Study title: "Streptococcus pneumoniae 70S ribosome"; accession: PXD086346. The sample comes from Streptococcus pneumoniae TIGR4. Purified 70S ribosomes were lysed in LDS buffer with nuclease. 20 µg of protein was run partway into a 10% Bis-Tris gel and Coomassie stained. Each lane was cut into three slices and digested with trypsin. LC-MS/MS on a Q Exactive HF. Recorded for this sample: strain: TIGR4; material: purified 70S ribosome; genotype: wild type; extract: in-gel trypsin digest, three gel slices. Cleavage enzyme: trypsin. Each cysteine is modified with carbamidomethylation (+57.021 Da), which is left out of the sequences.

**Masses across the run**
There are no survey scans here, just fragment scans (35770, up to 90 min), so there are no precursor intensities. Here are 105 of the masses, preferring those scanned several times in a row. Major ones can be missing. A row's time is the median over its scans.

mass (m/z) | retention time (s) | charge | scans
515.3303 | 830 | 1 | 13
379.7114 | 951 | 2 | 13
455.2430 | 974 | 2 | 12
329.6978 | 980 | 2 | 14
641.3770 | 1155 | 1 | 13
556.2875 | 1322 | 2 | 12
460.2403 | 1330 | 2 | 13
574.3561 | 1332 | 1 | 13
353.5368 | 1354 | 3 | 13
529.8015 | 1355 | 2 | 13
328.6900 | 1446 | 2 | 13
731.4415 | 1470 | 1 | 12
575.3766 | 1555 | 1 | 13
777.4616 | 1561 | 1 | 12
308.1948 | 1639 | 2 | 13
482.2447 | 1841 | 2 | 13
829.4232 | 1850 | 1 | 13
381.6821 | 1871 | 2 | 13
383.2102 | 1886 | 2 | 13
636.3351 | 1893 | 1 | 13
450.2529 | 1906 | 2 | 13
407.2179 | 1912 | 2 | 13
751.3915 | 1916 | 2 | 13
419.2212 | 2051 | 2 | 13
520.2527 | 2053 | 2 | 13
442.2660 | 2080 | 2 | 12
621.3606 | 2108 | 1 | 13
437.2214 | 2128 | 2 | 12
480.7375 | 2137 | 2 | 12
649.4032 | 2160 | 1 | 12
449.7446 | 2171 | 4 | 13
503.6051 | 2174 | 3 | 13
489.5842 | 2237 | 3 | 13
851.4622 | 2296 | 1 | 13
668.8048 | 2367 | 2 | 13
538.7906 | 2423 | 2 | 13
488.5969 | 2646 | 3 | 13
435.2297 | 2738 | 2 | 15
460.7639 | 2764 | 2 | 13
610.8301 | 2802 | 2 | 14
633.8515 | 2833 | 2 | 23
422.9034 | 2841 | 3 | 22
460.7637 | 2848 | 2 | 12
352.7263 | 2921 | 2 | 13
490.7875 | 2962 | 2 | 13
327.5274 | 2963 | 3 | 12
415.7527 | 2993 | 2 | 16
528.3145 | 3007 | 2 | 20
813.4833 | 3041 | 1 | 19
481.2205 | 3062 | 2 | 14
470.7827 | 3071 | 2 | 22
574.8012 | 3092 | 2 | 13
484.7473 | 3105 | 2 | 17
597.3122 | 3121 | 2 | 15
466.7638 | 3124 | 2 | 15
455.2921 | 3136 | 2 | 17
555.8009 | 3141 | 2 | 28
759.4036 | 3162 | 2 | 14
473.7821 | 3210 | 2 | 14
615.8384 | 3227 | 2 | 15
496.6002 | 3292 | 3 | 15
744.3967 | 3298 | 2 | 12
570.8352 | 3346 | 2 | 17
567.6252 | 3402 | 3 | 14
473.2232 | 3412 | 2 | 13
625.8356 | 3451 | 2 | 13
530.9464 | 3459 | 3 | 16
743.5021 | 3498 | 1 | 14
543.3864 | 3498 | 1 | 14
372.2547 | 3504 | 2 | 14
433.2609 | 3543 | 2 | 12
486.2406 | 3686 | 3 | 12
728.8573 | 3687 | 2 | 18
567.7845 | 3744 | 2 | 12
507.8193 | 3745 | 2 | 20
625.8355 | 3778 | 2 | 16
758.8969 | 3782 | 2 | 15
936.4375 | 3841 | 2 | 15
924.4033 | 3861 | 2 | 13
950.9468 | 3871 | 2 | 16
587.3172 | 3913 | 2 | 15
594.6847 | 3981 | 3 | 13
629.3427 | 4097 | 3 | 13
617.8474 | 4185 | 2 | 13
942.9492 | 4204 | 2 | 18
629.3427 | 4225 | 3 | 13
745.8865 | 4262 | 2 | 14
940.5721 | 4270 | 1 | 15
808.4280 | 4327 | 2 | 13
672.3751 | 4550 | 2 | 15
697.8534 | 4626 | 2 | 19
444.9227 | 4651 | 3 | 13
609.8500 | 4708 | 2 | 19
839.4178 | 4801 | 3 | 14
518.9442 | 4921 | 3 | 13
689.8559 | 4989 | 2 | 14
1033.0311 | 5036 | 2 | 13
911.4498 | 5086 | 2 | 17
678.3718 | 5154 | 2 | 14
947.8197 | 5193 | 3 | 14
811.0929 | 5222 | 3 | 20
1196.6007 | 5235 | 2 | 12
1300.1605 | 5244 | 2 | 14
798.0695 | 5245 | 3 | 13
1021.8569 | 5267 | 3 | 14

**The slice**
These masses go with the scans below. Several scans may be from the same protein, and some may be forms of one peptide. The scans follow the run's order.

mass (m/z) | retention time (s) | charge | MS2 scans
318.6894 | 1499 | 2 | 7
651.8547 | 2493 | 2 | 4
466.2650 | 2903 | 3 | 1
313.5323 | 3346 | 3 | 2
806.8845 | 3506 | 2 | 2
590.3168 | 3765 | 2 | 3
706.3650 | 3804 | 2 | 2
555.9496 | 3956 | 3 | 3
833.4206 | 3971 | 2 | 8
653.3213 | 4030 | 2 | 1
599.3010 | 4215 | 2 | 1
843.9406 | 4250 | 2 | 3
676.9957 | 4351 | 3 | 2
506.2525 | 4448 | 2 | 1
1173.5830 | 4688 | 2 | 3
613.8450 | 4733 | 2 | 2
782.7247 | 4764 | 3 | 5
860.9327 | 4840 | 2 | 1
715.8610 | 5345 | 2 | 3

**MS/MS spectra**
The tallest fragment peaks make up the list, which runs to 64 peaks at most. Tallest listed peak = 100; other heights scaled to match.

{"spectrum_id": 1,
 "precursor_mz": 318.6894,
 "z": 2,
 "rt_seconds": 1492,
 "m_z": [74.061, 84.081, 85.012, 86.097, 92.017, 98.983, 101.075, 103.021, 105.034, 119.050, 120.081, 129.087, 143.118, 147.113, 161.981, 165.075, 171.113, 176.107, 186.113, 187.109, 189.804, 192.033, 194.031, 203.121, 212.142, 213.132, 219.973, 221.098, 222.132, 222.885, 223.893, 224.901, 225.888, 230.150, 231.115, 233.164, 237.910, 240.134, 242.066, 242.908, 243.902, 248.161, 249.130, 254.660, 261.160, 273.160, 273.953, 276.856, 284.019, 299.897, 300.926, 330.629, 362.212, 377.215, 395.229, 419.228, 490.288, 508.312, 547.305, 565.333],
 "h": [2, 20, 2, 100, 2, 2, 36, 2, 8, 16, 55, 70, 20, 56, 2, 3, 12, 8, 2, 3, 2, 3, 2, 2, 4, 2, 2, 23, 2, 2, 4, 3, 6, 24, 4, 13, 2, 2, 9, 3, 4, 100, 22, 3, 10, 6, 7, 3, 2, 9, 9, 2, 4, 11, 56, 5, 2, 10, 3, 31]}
Best hit: unassigned

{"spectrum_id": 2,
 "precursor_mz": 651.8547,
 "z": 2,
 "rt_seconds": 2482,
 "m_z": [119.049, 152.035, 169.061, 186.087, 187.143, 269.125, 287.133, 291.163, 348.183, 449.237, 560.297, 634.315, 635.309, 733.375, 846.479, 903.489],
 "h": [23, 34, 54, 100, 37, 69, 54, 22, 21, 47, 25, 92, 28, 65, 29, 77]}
Best hit: GQTLGLVGQTGSGK
Estimated confidence: 0.99
Other possibilities: nothing close
Ion assignments:
* 291.163 = y(3)
* 348.183 = y(4)
* 449.237 = y(5)
* 634.315 = y(7)
* 733.375 = y(8)
* 846.479 = y(9)
* 903.489 = y(10)
* 186.087 = b(2)
* 287.133 = b(3)
* 169.061 = b(2)-NH3
* 269.125 = b(3)-H2O

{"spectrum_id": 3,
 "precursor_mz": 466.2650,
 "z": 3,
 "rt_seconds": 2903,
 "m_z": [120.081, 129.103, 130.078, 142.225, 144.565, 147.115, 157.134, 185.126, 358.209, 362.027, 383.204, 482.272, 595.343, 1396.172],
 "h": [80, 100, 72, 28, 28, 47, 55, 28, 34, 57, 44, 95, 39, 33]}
Best hit: RPEVLSPAGTLEK
Estimated confidence: 0.90
Other possibilities: nothing close
Ion assignments:
* 147.115 = y(1)
* 358.209 = y(7)^2
* 383.204 = b(3)
* 482.272 = b(4)
* 129.103 = y(1)-H2O

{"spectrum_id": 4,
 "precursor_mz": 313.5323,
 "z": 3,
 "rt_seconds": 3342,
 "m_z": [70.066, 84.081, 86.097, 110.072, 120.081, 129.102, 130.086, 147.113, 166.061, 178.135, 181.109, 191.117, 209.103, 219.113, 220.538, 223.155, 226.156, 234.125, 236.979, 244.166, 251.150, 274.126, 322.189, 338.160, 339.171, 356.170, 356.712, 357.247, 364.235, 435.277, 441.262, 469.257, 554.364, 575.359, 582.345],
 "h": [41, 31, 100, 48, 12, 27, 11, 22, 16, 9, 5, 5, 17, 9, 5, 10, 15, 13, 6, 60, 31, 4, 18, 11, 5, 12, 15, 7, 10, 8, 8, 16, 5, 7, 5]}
Best hit: LLHAFLPK
Estimated confidence: 0.99
Other possibilities: nothing close
Ion assignments:
* 147.113 = y(1)
* 244.166 = y(2)
* 357.247 = y(3)
* 575.359 = y(5)
* 356.712 = y(6)^2
* 364.235 = b(3)
* 435.277 = b(4)
* 582.345 = b(5)
* 129.102 = y(1)-H2O
* 130.086 = y(1)-NH3
* 226.156 = y(2)-H2O
* 181.109 = HA-CO internal
* 191.117 = AF-CO internal
* 209.103 = HA internal
* 219.113 = AF internal
* 223.155 = LH-CO internal
* 251.150 = LH internal
* 322.189 = LHA internal
* 356.170 = HAF internal
* 469.257 = LHAF internal
* 70.066 = Imm-P
* 84.081 = Imm-K-NH3
* 86.097 = Imm-L/I
* 110.072 = Imm-H
* 120.081 = Imm-F

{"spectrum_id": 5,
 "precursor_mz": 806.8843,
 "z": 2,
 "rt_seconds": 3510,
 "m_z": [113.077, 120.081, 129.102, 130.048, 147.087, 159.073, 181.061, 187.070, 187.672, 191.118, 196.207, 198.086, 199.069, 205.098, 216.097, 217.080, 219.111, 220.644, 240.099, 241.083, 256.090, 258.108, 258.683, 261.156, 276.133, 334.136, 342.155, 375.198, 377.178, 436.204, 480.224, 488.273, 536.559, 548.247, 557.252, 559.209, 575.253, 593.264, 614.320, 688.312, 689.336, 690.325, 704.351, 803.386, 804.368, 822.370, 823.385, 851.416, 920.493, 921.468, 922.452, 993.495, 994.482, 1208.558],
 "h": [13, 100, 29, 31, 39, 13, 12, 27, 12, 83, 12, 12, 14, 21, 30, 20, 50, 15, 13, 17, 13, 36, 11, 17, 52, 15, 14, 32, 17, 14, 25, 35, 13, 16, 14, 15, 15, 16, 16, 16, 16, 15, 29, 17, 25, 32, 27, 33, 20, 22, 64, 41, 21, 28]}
Best hit: AFGESQAAFSELNNK
Estimated confidence: 0.99
Other possibilities: nothing close
Ion assignments:
* 261.156 = y(2)
* 375.198 = y(3)
* 488.273 = y(4)
* 704.351 = y(6)
* 851.416 = y(7)
* 922.452 = y(8)
* 993.495 = y(9)
* 1208.558 = y(11)
* 219.111 = b(2)
* 276.133 = b(3)
* 129.102 = y(1)-H2O
* 191.118 = a(2)
* 334.136 = FGE internal
* 377.178 = AAFS internal
* 120.081 = Imm-F

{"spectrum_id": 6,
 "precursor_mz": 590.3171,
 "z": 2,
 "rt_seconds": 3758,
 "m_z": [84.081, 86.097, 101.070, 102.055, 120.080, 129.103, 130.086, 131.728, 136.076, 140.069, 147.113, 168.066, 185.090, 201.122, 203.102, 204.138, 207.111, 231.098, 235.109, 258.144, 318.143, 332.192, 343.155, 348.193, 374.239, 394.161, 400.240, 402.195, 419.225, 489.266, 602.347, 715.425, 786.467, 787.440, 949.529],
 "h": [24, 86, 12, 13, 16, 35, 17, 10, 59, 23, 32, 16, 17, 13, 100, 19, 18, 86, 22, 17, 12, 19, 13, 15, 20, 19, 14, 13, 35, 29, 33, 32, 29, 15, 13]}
Best hit: TEYAIIDNLK
Estimated confidence: 0.99
Other possibilities: nothing close
Ion assignments:
* 147.113 = y(1)
* 374.239 = y(3)
* 489.266 = y(4)
* 602.347 = y(5)
* 715.425 = y(6)
* 786.467 = y(7)
* 949.529 = y(8)
* 231.098 = b(2)
* 394.161 = b(3)
* 129.103 = y(1)-H2O
* 130.086 = y(1)-NH3
* 203.102 = a(2)
* 207.111 = YA-CO internal
* 235.109 = YA internal
* 348.193 = YAI internal
* 84.081 = Imm-K-NH3
* 86.097 = Imm-L/I
* 102.055 = Imm-E
* 136.076 = Imm-Y

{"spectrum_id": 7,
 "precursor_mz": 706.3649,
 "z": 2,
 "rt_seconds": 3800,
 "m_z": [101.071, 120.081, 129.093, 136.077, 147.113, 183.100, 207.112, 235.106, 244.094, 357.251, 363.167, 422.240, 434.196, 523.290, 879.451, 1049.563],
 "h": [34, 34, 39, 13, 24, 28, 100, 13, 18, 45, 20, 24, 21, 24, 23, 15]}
Best hit: SFQAVNELTFQK
Estimated confidence: 0.99
Other possibilities: nothing close
Ion assignments:
* 147.113 = y(1)
* 422.240 = y(3)
* 523.290 = y(4)
* 879.451 = y(7)
* 1049.563 = y(9)
* 235.106 = b(2)
* 363.167 = b(3)
* 434.196 = b(4)
* 207.112 = a(2)
* 244.094 = NE internal
* 101.071 = Imm-Q
* 120.081 = Imm-F

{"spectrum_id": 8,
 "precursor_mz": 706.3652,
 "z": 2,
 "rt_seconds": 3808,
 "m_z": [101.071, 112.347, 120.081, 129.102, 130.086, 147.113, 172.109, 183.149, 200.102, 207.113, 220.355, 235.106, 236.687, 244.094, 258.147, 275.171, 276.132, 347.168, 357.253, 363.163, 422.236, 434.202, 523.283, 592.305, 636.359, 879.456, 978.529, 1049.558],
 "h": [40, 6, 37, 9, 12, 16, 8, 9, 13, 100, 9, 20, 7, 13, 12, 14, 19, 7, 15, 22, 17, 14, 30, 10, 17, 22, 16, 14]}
Same precursor as scan 7 and at about the same time. Shared peaks include scan 7's b(2), b(3), b(4), y(1), y(3), y(4), y(7) and y(9).
Best hit: SFQAVNELTFQK
Estimated confidence: 0.99
Other possibilities: nothing close
Ion assignments:
* 147.113 = y(1)
* 275.171 = y(2)
* 422.236 = y(3)
* 523.283 = y(4)
* 879.456 = y(7)
* 978.529 = y(8)
* 1049.558 = y(9)
* 235.106 = b(2)
* 363.163 = b(3)
* 434.202 = b(4)
* 129.102 = y(1)-H2O
* 130.086 = y(1)-NH3
* 258.147 = y(2)-NH3
* 207.113 = a(2)
* 172.109 = QA-CO internal
* 200.102 = QA internal
* 244.094 = NE internal
* 276.132 = FQ internal
* 347.168 = FQA internal
* 101.071 = Imm-Q
* 120.081 = Imm-F

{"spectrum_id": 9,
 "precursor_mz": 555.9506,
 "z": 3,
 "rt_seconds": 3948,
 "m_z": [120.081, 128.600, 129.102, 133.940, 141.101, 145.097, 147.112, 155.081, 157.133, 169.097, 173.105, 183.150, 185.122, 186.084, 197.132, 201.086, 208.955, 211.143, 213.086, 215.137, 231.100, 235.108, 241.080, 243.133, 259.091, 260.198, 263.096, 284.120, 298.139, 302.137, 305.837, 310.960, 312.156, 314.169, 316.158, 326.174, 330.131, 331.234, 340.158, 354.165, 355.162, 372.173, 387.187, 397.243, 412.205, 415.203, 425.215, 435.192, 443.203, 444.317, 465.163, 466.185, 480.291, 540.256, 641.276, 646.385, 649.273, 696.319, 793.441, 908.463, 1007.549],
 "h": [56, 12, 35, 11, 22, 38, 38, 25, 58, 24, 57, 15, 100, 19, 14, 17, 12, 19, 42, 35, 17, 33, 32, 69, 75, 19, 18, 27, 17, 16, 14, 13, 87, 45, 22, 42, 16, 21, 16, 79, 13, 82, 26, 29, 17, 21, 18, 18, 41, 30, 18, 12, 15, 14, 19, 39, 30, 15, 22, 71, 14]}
Best hit: ATEAGQTVDFSDLAIK
Estimated confidence: 0.99
Other possibilities: nothing close
Ion assignments:
* 147.112 = y(1)
* 260.198 = y(2)
* 331.234 = y(3)
* 444.317 = y(4)
* 646.385 = y(6)
* 793.441 = y(7)
* 908.463 = y(8)
* 1007.549 = y(9)
* 302.137 = b(3)
* 129.102 = y(1)-H2O
* 155.081 = b(2)-H2O
* 284.120 = b(3)-H2O
* 355.162 = b(4)-H2O
* 641.276 = b(7)-H2O
* 145.097 = a(2)
* 387.187 = SDLA internal
* 465.163 = DFSD internal
* 120.081 = Imm-F

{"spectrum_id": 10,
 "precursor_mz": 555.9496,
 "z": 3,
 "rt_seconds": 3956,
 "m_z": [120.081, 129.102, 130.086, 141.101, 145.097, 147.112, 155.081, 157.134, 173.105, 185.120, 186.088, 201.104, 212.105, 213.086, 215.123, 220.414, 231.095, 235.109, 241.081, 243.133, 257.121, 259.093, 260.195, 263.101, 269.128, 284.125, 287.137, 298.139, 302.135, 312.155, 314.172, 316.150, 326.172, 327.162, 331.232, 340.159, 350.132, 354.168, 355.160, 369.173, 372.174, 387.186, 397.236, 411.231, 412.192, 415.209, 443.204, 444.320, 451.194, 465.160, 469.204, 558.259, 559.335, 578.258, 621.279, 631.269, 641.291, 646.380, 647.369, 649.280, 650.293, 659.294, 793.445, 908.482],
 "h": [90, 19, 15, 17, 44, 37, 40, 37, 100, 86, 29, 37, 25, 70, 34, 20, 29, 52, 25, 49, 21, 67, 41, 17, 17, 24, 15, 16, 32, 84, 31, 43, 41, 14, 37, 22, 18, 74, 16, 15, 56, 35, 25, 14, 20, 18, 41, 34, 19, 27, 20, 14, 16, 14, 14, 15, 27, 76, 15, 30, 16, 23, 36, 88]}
The same precursor as scan 9 and at about the same time. Recurring here: that scan's b(3), y(1), y(2), y(3), y(4), y(6), y(7) and y(8).
Best hit: ATEAGQTVDFSDLAIK
Estimated confidence: 0.99
Other possibilities: nothing close
Ion assignments:
* 147.112 = y(1)
* 260.195 = y(2)
* 331.232 = y(3)
* 444.320 = y(4)
* 559.335 = y(5)
* 646.380 = y(6)
* 793.445 = y(7)
* 908.482 = y(8)
* 302.135 = b(3)
* 558.259 = b(6)
* 659.294 = b(7)
* 129.102 = y(1)-H2O
* 130.086 = y(1)-NH3
* 155.081 = b(2)-H2O
* 284.125 = b(3)-H2O
* 355.160 = b(4)-H2O
* 641.291 = b(7)-H2O
* 145.097 = a(2)
* 287.137 = GQT internal
* 298.139 = TVD-H2O internal
* 316.150 = TVD internal
* 350.132 = DFS internal
* 387.186 = SDLA internal
* 465.160 = DFSD internal
* 120.081 = Imm-F

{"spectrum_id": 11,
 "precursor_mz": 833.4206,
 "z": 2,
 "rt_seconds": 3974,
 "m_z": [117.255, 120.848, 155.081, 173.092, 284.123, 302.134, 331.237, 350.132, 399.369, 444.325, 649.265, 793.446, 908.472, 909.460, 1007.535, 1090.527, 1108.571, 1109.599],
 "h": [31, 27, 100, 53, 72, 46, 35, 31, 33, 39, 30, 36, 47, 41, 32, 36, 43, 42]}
Same neutral mass as scan 10, in a different charge state and at about the same time. The peaks in common include scan 10's b(3), y(3), y(4), y(7) and y(8).
Best hit: ATEAGQTVDFSDLAIK
Estimated confidence: 0.99
Other possibilities: nothing close
Ion assignments:
* 331.237 = y(3)
* 444.325 = y(4)
* 793.446 = y(7)
* 908.472 = y(8)
* 1007.535 = y(9)
* 1108.571 = y(10)
* 173.092 = b(2)
* 302.134 = b(3)
* 155.081 = b(2)-H2O
* 284.123 = b(3)-H2O
* 350.132 = DFS internal

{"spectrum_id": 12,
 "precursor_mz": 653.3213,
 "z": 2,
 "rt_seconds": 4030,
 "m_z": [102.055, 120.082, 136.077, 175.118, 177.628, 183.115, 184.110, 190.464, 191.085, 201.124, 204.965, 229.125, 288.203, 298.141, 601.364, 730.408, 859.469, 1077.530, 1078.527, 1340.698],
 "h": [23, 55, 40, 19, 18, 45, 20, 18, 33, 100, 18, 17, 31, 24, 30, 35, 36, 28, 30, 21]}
Best hit: EVSMEELAEIR
Estimated confidence: 0.99
Other possibilities: nothing close
Ion assignments:
* 175.118 = y(1)
* 288.203 = y(2)
* 601.364 = y(5)
* 730.408 = y(6)
* 859.469 = y(7)
* 1077.530 = y(9)
* 298.141 = b(3)-H2O
* 102.055 = a(1)
* 201.124 = a(2)
* 1078.527 = y(9) isotope

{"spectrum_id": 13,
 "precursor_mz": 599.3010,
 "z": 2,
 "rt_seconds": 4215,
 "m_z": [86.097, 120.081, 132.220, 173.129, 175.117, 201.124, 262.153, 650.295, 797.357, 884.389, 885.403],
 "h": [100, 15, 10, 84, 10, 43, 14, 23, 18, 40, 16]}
Best hit: SLISFMQESR
Estimated confidence: 0.99
Other possibilities: nothing close
Ion assignments:
* 175.117 = y(1)
* 262.153 = y(2)
* 650.295 = y(5)
* 797.357 = y(6)
* 884.389 = y(7)
* 201.124 = b(2)
* 173.129 = a(2)
* 86.097 = Imm-L/I
* 120.081 = Imm-F

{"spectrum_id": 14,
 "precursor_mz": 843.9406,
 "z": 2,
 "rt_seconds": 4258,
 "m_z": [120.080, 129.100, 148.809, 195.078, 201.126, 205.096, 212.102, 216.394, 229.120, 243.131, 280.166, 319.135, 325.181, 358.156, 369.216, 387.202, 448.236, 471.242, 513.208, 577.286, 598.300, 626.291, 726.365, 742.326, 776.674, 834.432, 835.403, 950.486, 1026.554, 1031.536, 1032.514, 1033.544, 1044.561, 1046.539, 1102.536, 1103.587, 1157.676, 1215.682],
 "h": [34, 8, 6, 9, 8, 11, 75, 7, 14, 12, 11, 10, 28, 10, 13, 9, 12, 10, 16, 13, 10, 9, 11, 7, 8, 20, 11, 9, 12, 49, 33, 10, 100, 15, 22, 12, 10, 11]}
Best hit: FGNPNLPLSAVEEATK
Estimated confidence: 0.45
Other possibilities: FGNPNLPISAVEEATK - 0.45
Leucine and isoleucine cannot be told apart here.
Ion assignments, taking the likeliest candidate:
* 448.236 = y(4)
* 577.286 = y(5)
* 834.432 = y(8)
* 1044.561 = y(10)
* 205.096 = b(2)
* 319.135 = b(3)
* 1026.554 = y(10)-H2O
* 513.208 = b(5)-NH3
* 626.291 = b(6)-NH3
* 120.080 = Imm-F

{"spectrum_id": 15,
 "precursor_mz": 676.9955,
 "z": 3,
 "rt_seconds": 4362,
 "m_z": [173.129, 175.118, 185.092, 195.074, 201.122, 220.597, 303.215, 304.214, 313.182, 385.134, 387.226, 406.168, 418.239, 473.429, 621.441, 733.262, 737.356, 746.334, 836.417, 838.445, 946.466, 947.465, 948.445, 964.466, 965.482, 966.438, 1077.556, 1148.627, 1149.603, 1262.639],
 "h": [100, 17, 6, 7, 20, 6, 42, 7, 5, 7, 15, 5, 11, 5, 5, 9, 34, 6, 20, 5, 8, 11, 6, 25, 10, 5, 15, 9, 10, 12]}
Best hit: none found

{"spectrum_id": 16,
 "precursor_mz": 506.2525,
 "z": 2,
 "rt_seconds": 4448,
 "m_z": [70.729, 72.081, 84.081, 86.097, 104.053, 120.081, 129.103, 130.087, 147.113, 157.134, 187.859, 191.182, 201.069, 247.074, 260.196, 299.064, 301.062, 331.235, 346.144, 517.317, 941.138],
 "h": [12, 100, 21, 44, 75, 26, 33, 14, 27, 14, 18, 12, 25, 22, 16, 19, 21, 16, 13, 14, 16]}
Best hit: MDFTWALK
Estimated confidence: 0.99
Other possibilities: nothing close
Ion assignments:
* 147.113 = y(1)
* 260.196 = y(2)
* 331.235 = y(3)
* 517.317 = y(4)
* 247.074 = b(2)
* 129.103 = y(1)-H2O
* 130.087 = y(1)-NH3
* 84.081 = Imm-K-NH3
* 86.097 = Imm-L/I
* 104.053 = Imm-M
* 120.081 = Imm-F

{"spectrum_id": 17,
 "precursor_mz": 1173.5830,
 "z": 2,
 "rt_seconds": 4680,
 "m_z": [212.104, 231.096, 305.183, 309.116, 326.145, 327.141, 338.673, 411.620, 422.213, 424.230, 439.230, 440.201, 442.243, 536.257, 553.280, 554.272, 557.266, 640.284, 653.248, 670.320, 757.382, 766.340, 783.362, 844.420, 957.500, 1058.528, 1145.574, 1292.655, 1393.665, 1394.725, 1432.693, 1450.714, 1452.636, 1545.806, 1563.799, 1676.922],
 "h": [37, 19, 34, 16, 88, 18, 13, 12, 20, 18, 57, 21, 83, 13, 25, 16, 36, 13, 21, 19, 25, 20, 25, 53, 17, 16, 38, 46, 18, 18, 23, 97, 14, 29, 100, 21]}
Best hit: TENPNNILGTFSTISSIDHGTK
Estimated confidence: 0.99
Other possibilities: nothing close
Ion assignments:
* 305.183 = y(3)
* 442.243 = y(4)
* 557.266 = y(5)
* 757.382 = y(7)
* 844.420 = y(8)
* 957.500 = y(9)
* 1058.528 = y(10)
* 1145.574 = y(11)
* 1292.655 = y(12)
* 1450.714 = y(14)
* 1563.799 = y(15)
* 231.096 = b(2)
* 783.362 = b(7)
* 424.230 = y(4)-H2O
* 1432.693 = y(14)-H2O
* 1545.806 = y(15)-H2O
* 653.248 = b(6)-NH3
* 766.340 = b(7)-NH3
* 212.104 = NP internal
* 326.145 = NPN internal
* 439.230 = PNNI internal

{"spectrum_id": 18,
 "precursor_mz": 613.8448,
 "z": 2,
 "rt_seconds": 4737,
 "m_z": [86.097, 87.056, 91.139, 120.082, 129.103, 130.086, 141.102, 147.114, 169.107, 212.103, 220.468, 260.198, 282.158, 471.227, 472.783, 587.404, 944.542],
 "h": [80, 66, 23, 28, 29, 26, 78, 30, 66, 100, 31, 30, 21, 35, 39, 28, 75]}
Best hit: APNPMELLTIK
Estimated confidence: 0.90
Other possibilities: nothing close
Ion assignments:
* 147.114 = y(1)
* 260.198 = y(2)
* 587.404 = y(5)
* 944.542 = y(8)
* 472.783 = y(8)^2
* 129.103 = y(1)-H2O
* 130.086 = y(1)-NH3
* 141.102 = a(2)
* 212.103 = PN internal
* 471.227 = PMEL internal
* 86.097 = Imm-L/I
* 87.056 = Imm-N

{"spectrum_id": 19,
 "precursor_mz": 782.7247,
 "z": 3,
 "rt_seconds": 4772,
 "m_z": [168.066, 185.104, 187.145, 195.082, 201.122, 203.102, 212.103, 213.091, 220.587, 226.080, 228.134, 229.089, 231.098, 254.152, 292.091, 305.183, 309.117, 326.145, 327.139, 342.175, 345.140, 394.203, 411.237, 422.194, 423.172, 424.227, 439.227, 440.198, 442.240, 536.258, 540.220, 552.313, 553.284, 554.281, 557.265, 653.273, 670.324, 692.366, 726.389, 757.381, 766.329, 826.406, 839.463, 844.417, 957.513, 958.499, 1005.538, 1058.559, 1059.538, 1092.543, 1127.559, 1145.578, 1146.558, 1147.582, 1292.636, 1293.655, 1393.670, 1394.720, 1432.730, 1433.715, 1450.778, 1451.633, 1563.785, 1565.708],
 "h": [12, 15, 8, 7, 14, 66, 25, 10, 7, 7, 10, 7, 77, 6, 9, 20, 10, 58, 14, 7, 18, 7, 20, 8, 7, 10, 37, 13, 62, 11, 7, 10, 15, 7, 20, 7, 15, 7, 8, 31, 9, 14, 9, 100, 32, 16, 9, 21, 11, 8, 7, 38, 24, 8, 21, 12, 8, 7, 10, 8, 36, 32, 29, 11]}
Same neutral mass as scan 17, at another charge, but 2 min later. Shared peaks include that scan's y(4), y(5), y(7), y(8), y(9), y(11), y(12) and y(15).
Best hit: TENPNNILGTFSTISSIDHGTK
Estimated confidence: 0.99
Other possibilities: nothing close
Ion assignments:
* 305.183 = y(3)
* 442.240 = y(4)
* 557.265 = y(5)
* 757.381 = y(7)
* 844.417 = y(8)
* 957.513 = y(9)
* 1058.559 = y(10)
* 1145.578 = y(11)
* 1292.636 = y(12)
* 1393.670 = y(13)
* 1563.785 = y(15)
* 231.098 = b(2)
* 345.140 = b(3)
* 424.227 = y(4)-H2O
* 826.406 = y(8)-H2O
* 1127.559 = y(11)-H2O
* 1432.730 = y(14)-H2O
* 1433.715 = y(14)-NH3
* 213.091 = b(2)-H2O
* 766.329 = b(7)-NH3
* 203.102 = a(2)
* 201.122 = IS internal
* 212.103 = NP internal
* 228.134 = NI internal
* 326.145 = NPN internal
* 342.175 = NNI internal
* 439.227 = PNNI internal
* 552.313 = PNNIL internal

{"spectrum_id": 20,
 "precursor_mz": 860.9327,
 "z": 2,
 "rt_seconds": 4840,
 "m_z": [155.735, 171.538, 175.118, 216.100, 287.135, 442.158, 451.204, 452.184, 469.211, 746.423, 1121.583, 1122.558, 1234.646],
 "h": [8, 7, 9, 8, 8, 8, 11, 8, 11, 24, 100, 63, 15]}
Best hit: EAANTLPYDMVELVR
Estimated confidence: 0.90
Other possibilities: nothing close
Ion assignments:
* 175.118 = y(1)
* 746.423 = y(6)
* 1121.583 = y(9)
* 1234.646 = y(10)
* 469.211 = b(5)-H2O
* 287.135 = ANT internal

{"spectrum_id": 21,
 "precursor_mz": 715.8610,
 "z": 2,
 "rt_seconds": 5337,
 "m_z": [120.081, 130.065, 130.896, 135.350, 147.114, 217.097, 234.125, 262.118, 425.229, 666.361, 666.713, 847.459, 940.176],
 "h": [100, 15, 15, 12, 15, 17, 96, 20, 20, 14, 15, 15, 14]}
Best hit: NFFGAEVLQFMK
Estimated confidence: 0.90
Other possibilities: nothing close
Ion assignments:
* 147.114 = y(1)
* 425.229 = y(3)
* 666.361 = y(5)
* 262.118 = b(2)
* 234.125 = a(2)
* 120.081 = Imm-F

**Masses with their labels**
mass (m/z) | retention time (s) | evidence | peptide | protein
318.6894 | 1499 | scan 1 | unknown | -
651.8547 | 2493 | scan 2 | GQTLGLVGQTGSGK | ABC transporter, ATP-binding/permease protein (A0A0H2URH6)
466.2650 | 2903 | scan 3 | RPEVLSPAGTLEK | Peptidase, U32 family (A0A0H2UQL3)
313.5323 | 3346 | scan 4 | LLHAFLPK | Glycerol uptake facilitator protein (A0A0H2UQR5)
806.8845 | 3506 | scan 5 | AFGESQAAFSELNNK | ABC transporter, ATP-binding/permease protein (A0A0H2URH6)
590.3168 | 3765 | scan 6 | TEYAIIDNLK | ABC transporter, ATP-binding/permease protein (A0A0H2URH6)
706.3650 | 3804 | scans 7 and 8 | SFQAVNELTFQK | ABC transporter, ATP-binding/permease protein (A0A0H2URH6)
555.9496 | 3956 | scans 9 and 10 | ATEAGQTVDFSDLAIK | Glycerol uptake facilitator protein (A0A0H2UQR5)
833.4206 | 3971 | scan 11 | ATEAGQTVDFSDLAIK | Glycerol uptake facilitator protein (A0A0H2UQR5)
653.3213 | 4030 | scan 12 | EVSMEELAEIR | Peptidase, U32 family (A0A0H2UQL3)
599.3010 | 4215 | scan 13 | SLISFMQESR | Transporter, monovalent cation:proton antiporter-2 (CPA2) family (A0A0H2UP25)
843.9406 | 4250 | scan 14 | FGNPNLPLSAVEEATK (I or L uncertain) | ABC transporter, ATP-binding/permease protein (A0A0H2URH6)
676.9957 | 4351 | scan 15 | unknown | -
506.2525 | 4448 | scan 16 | MDFTWALK | Glycerol uptake facilitator protein (A0A0H2UQR5)
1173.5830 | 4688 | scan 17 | TENPNNILGTFSTISSIDHGTK | Glycerol uptake facilitator protein (A0A0H2UQR5)
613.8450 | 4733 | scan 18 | APNPMELLTIK | Peptidase, U32 family (A0A0H2UQL3)
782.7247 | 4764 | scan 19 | TENPNNILGTFSTISSIDHGTK | Glycerol uptake facilitator protein (A0A0H2UQR5)
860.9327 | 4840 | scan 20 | EAANTLPYDMVELVR | Transporter, monovalent cation:proton antiporter-2 (CPA2) family (A0A0H2UP25)
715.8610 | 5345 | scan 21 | NFFGAEVLQFMK | Glycerol uptake facilitator protein (A0A0H2UQR5)

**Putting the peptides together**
- Scans 2, 5, 6, 7, 8 and 14: 5 peptides of ABC transporter, ATP-binding/permease protein (SP_1840, A0A0H2URH6). These scans cover residues 185-199, 222-233, 361-374, 431-446 and 506-515 of its 581 residues.
- Scans 3, 12 and 18: 3 peptides of Peptidase, U32 family (SP_1429, A0A0H2UQL3). These scans cover residues 7-19, 147-157 and 385-395 of its 428 residues.
- Scans 4, 9, 10, 11, 16, 17, 19 and 21: 5 peptides of Glycerol uptake facilitator protein (SP_1491, A0A0H2UQR5). These scans cover residues 1-8, 116-137, 168-179, 182-197 and 244-251 of its 289 residues.
- Scans 13 and 20: 2 peptides of Transporter, monovalent cation:proton antiporter-2 (CPA2) family (SP_0655, A0A0H2UP25). These scans cover residues 589-598 and 668-682 of its 684 residues.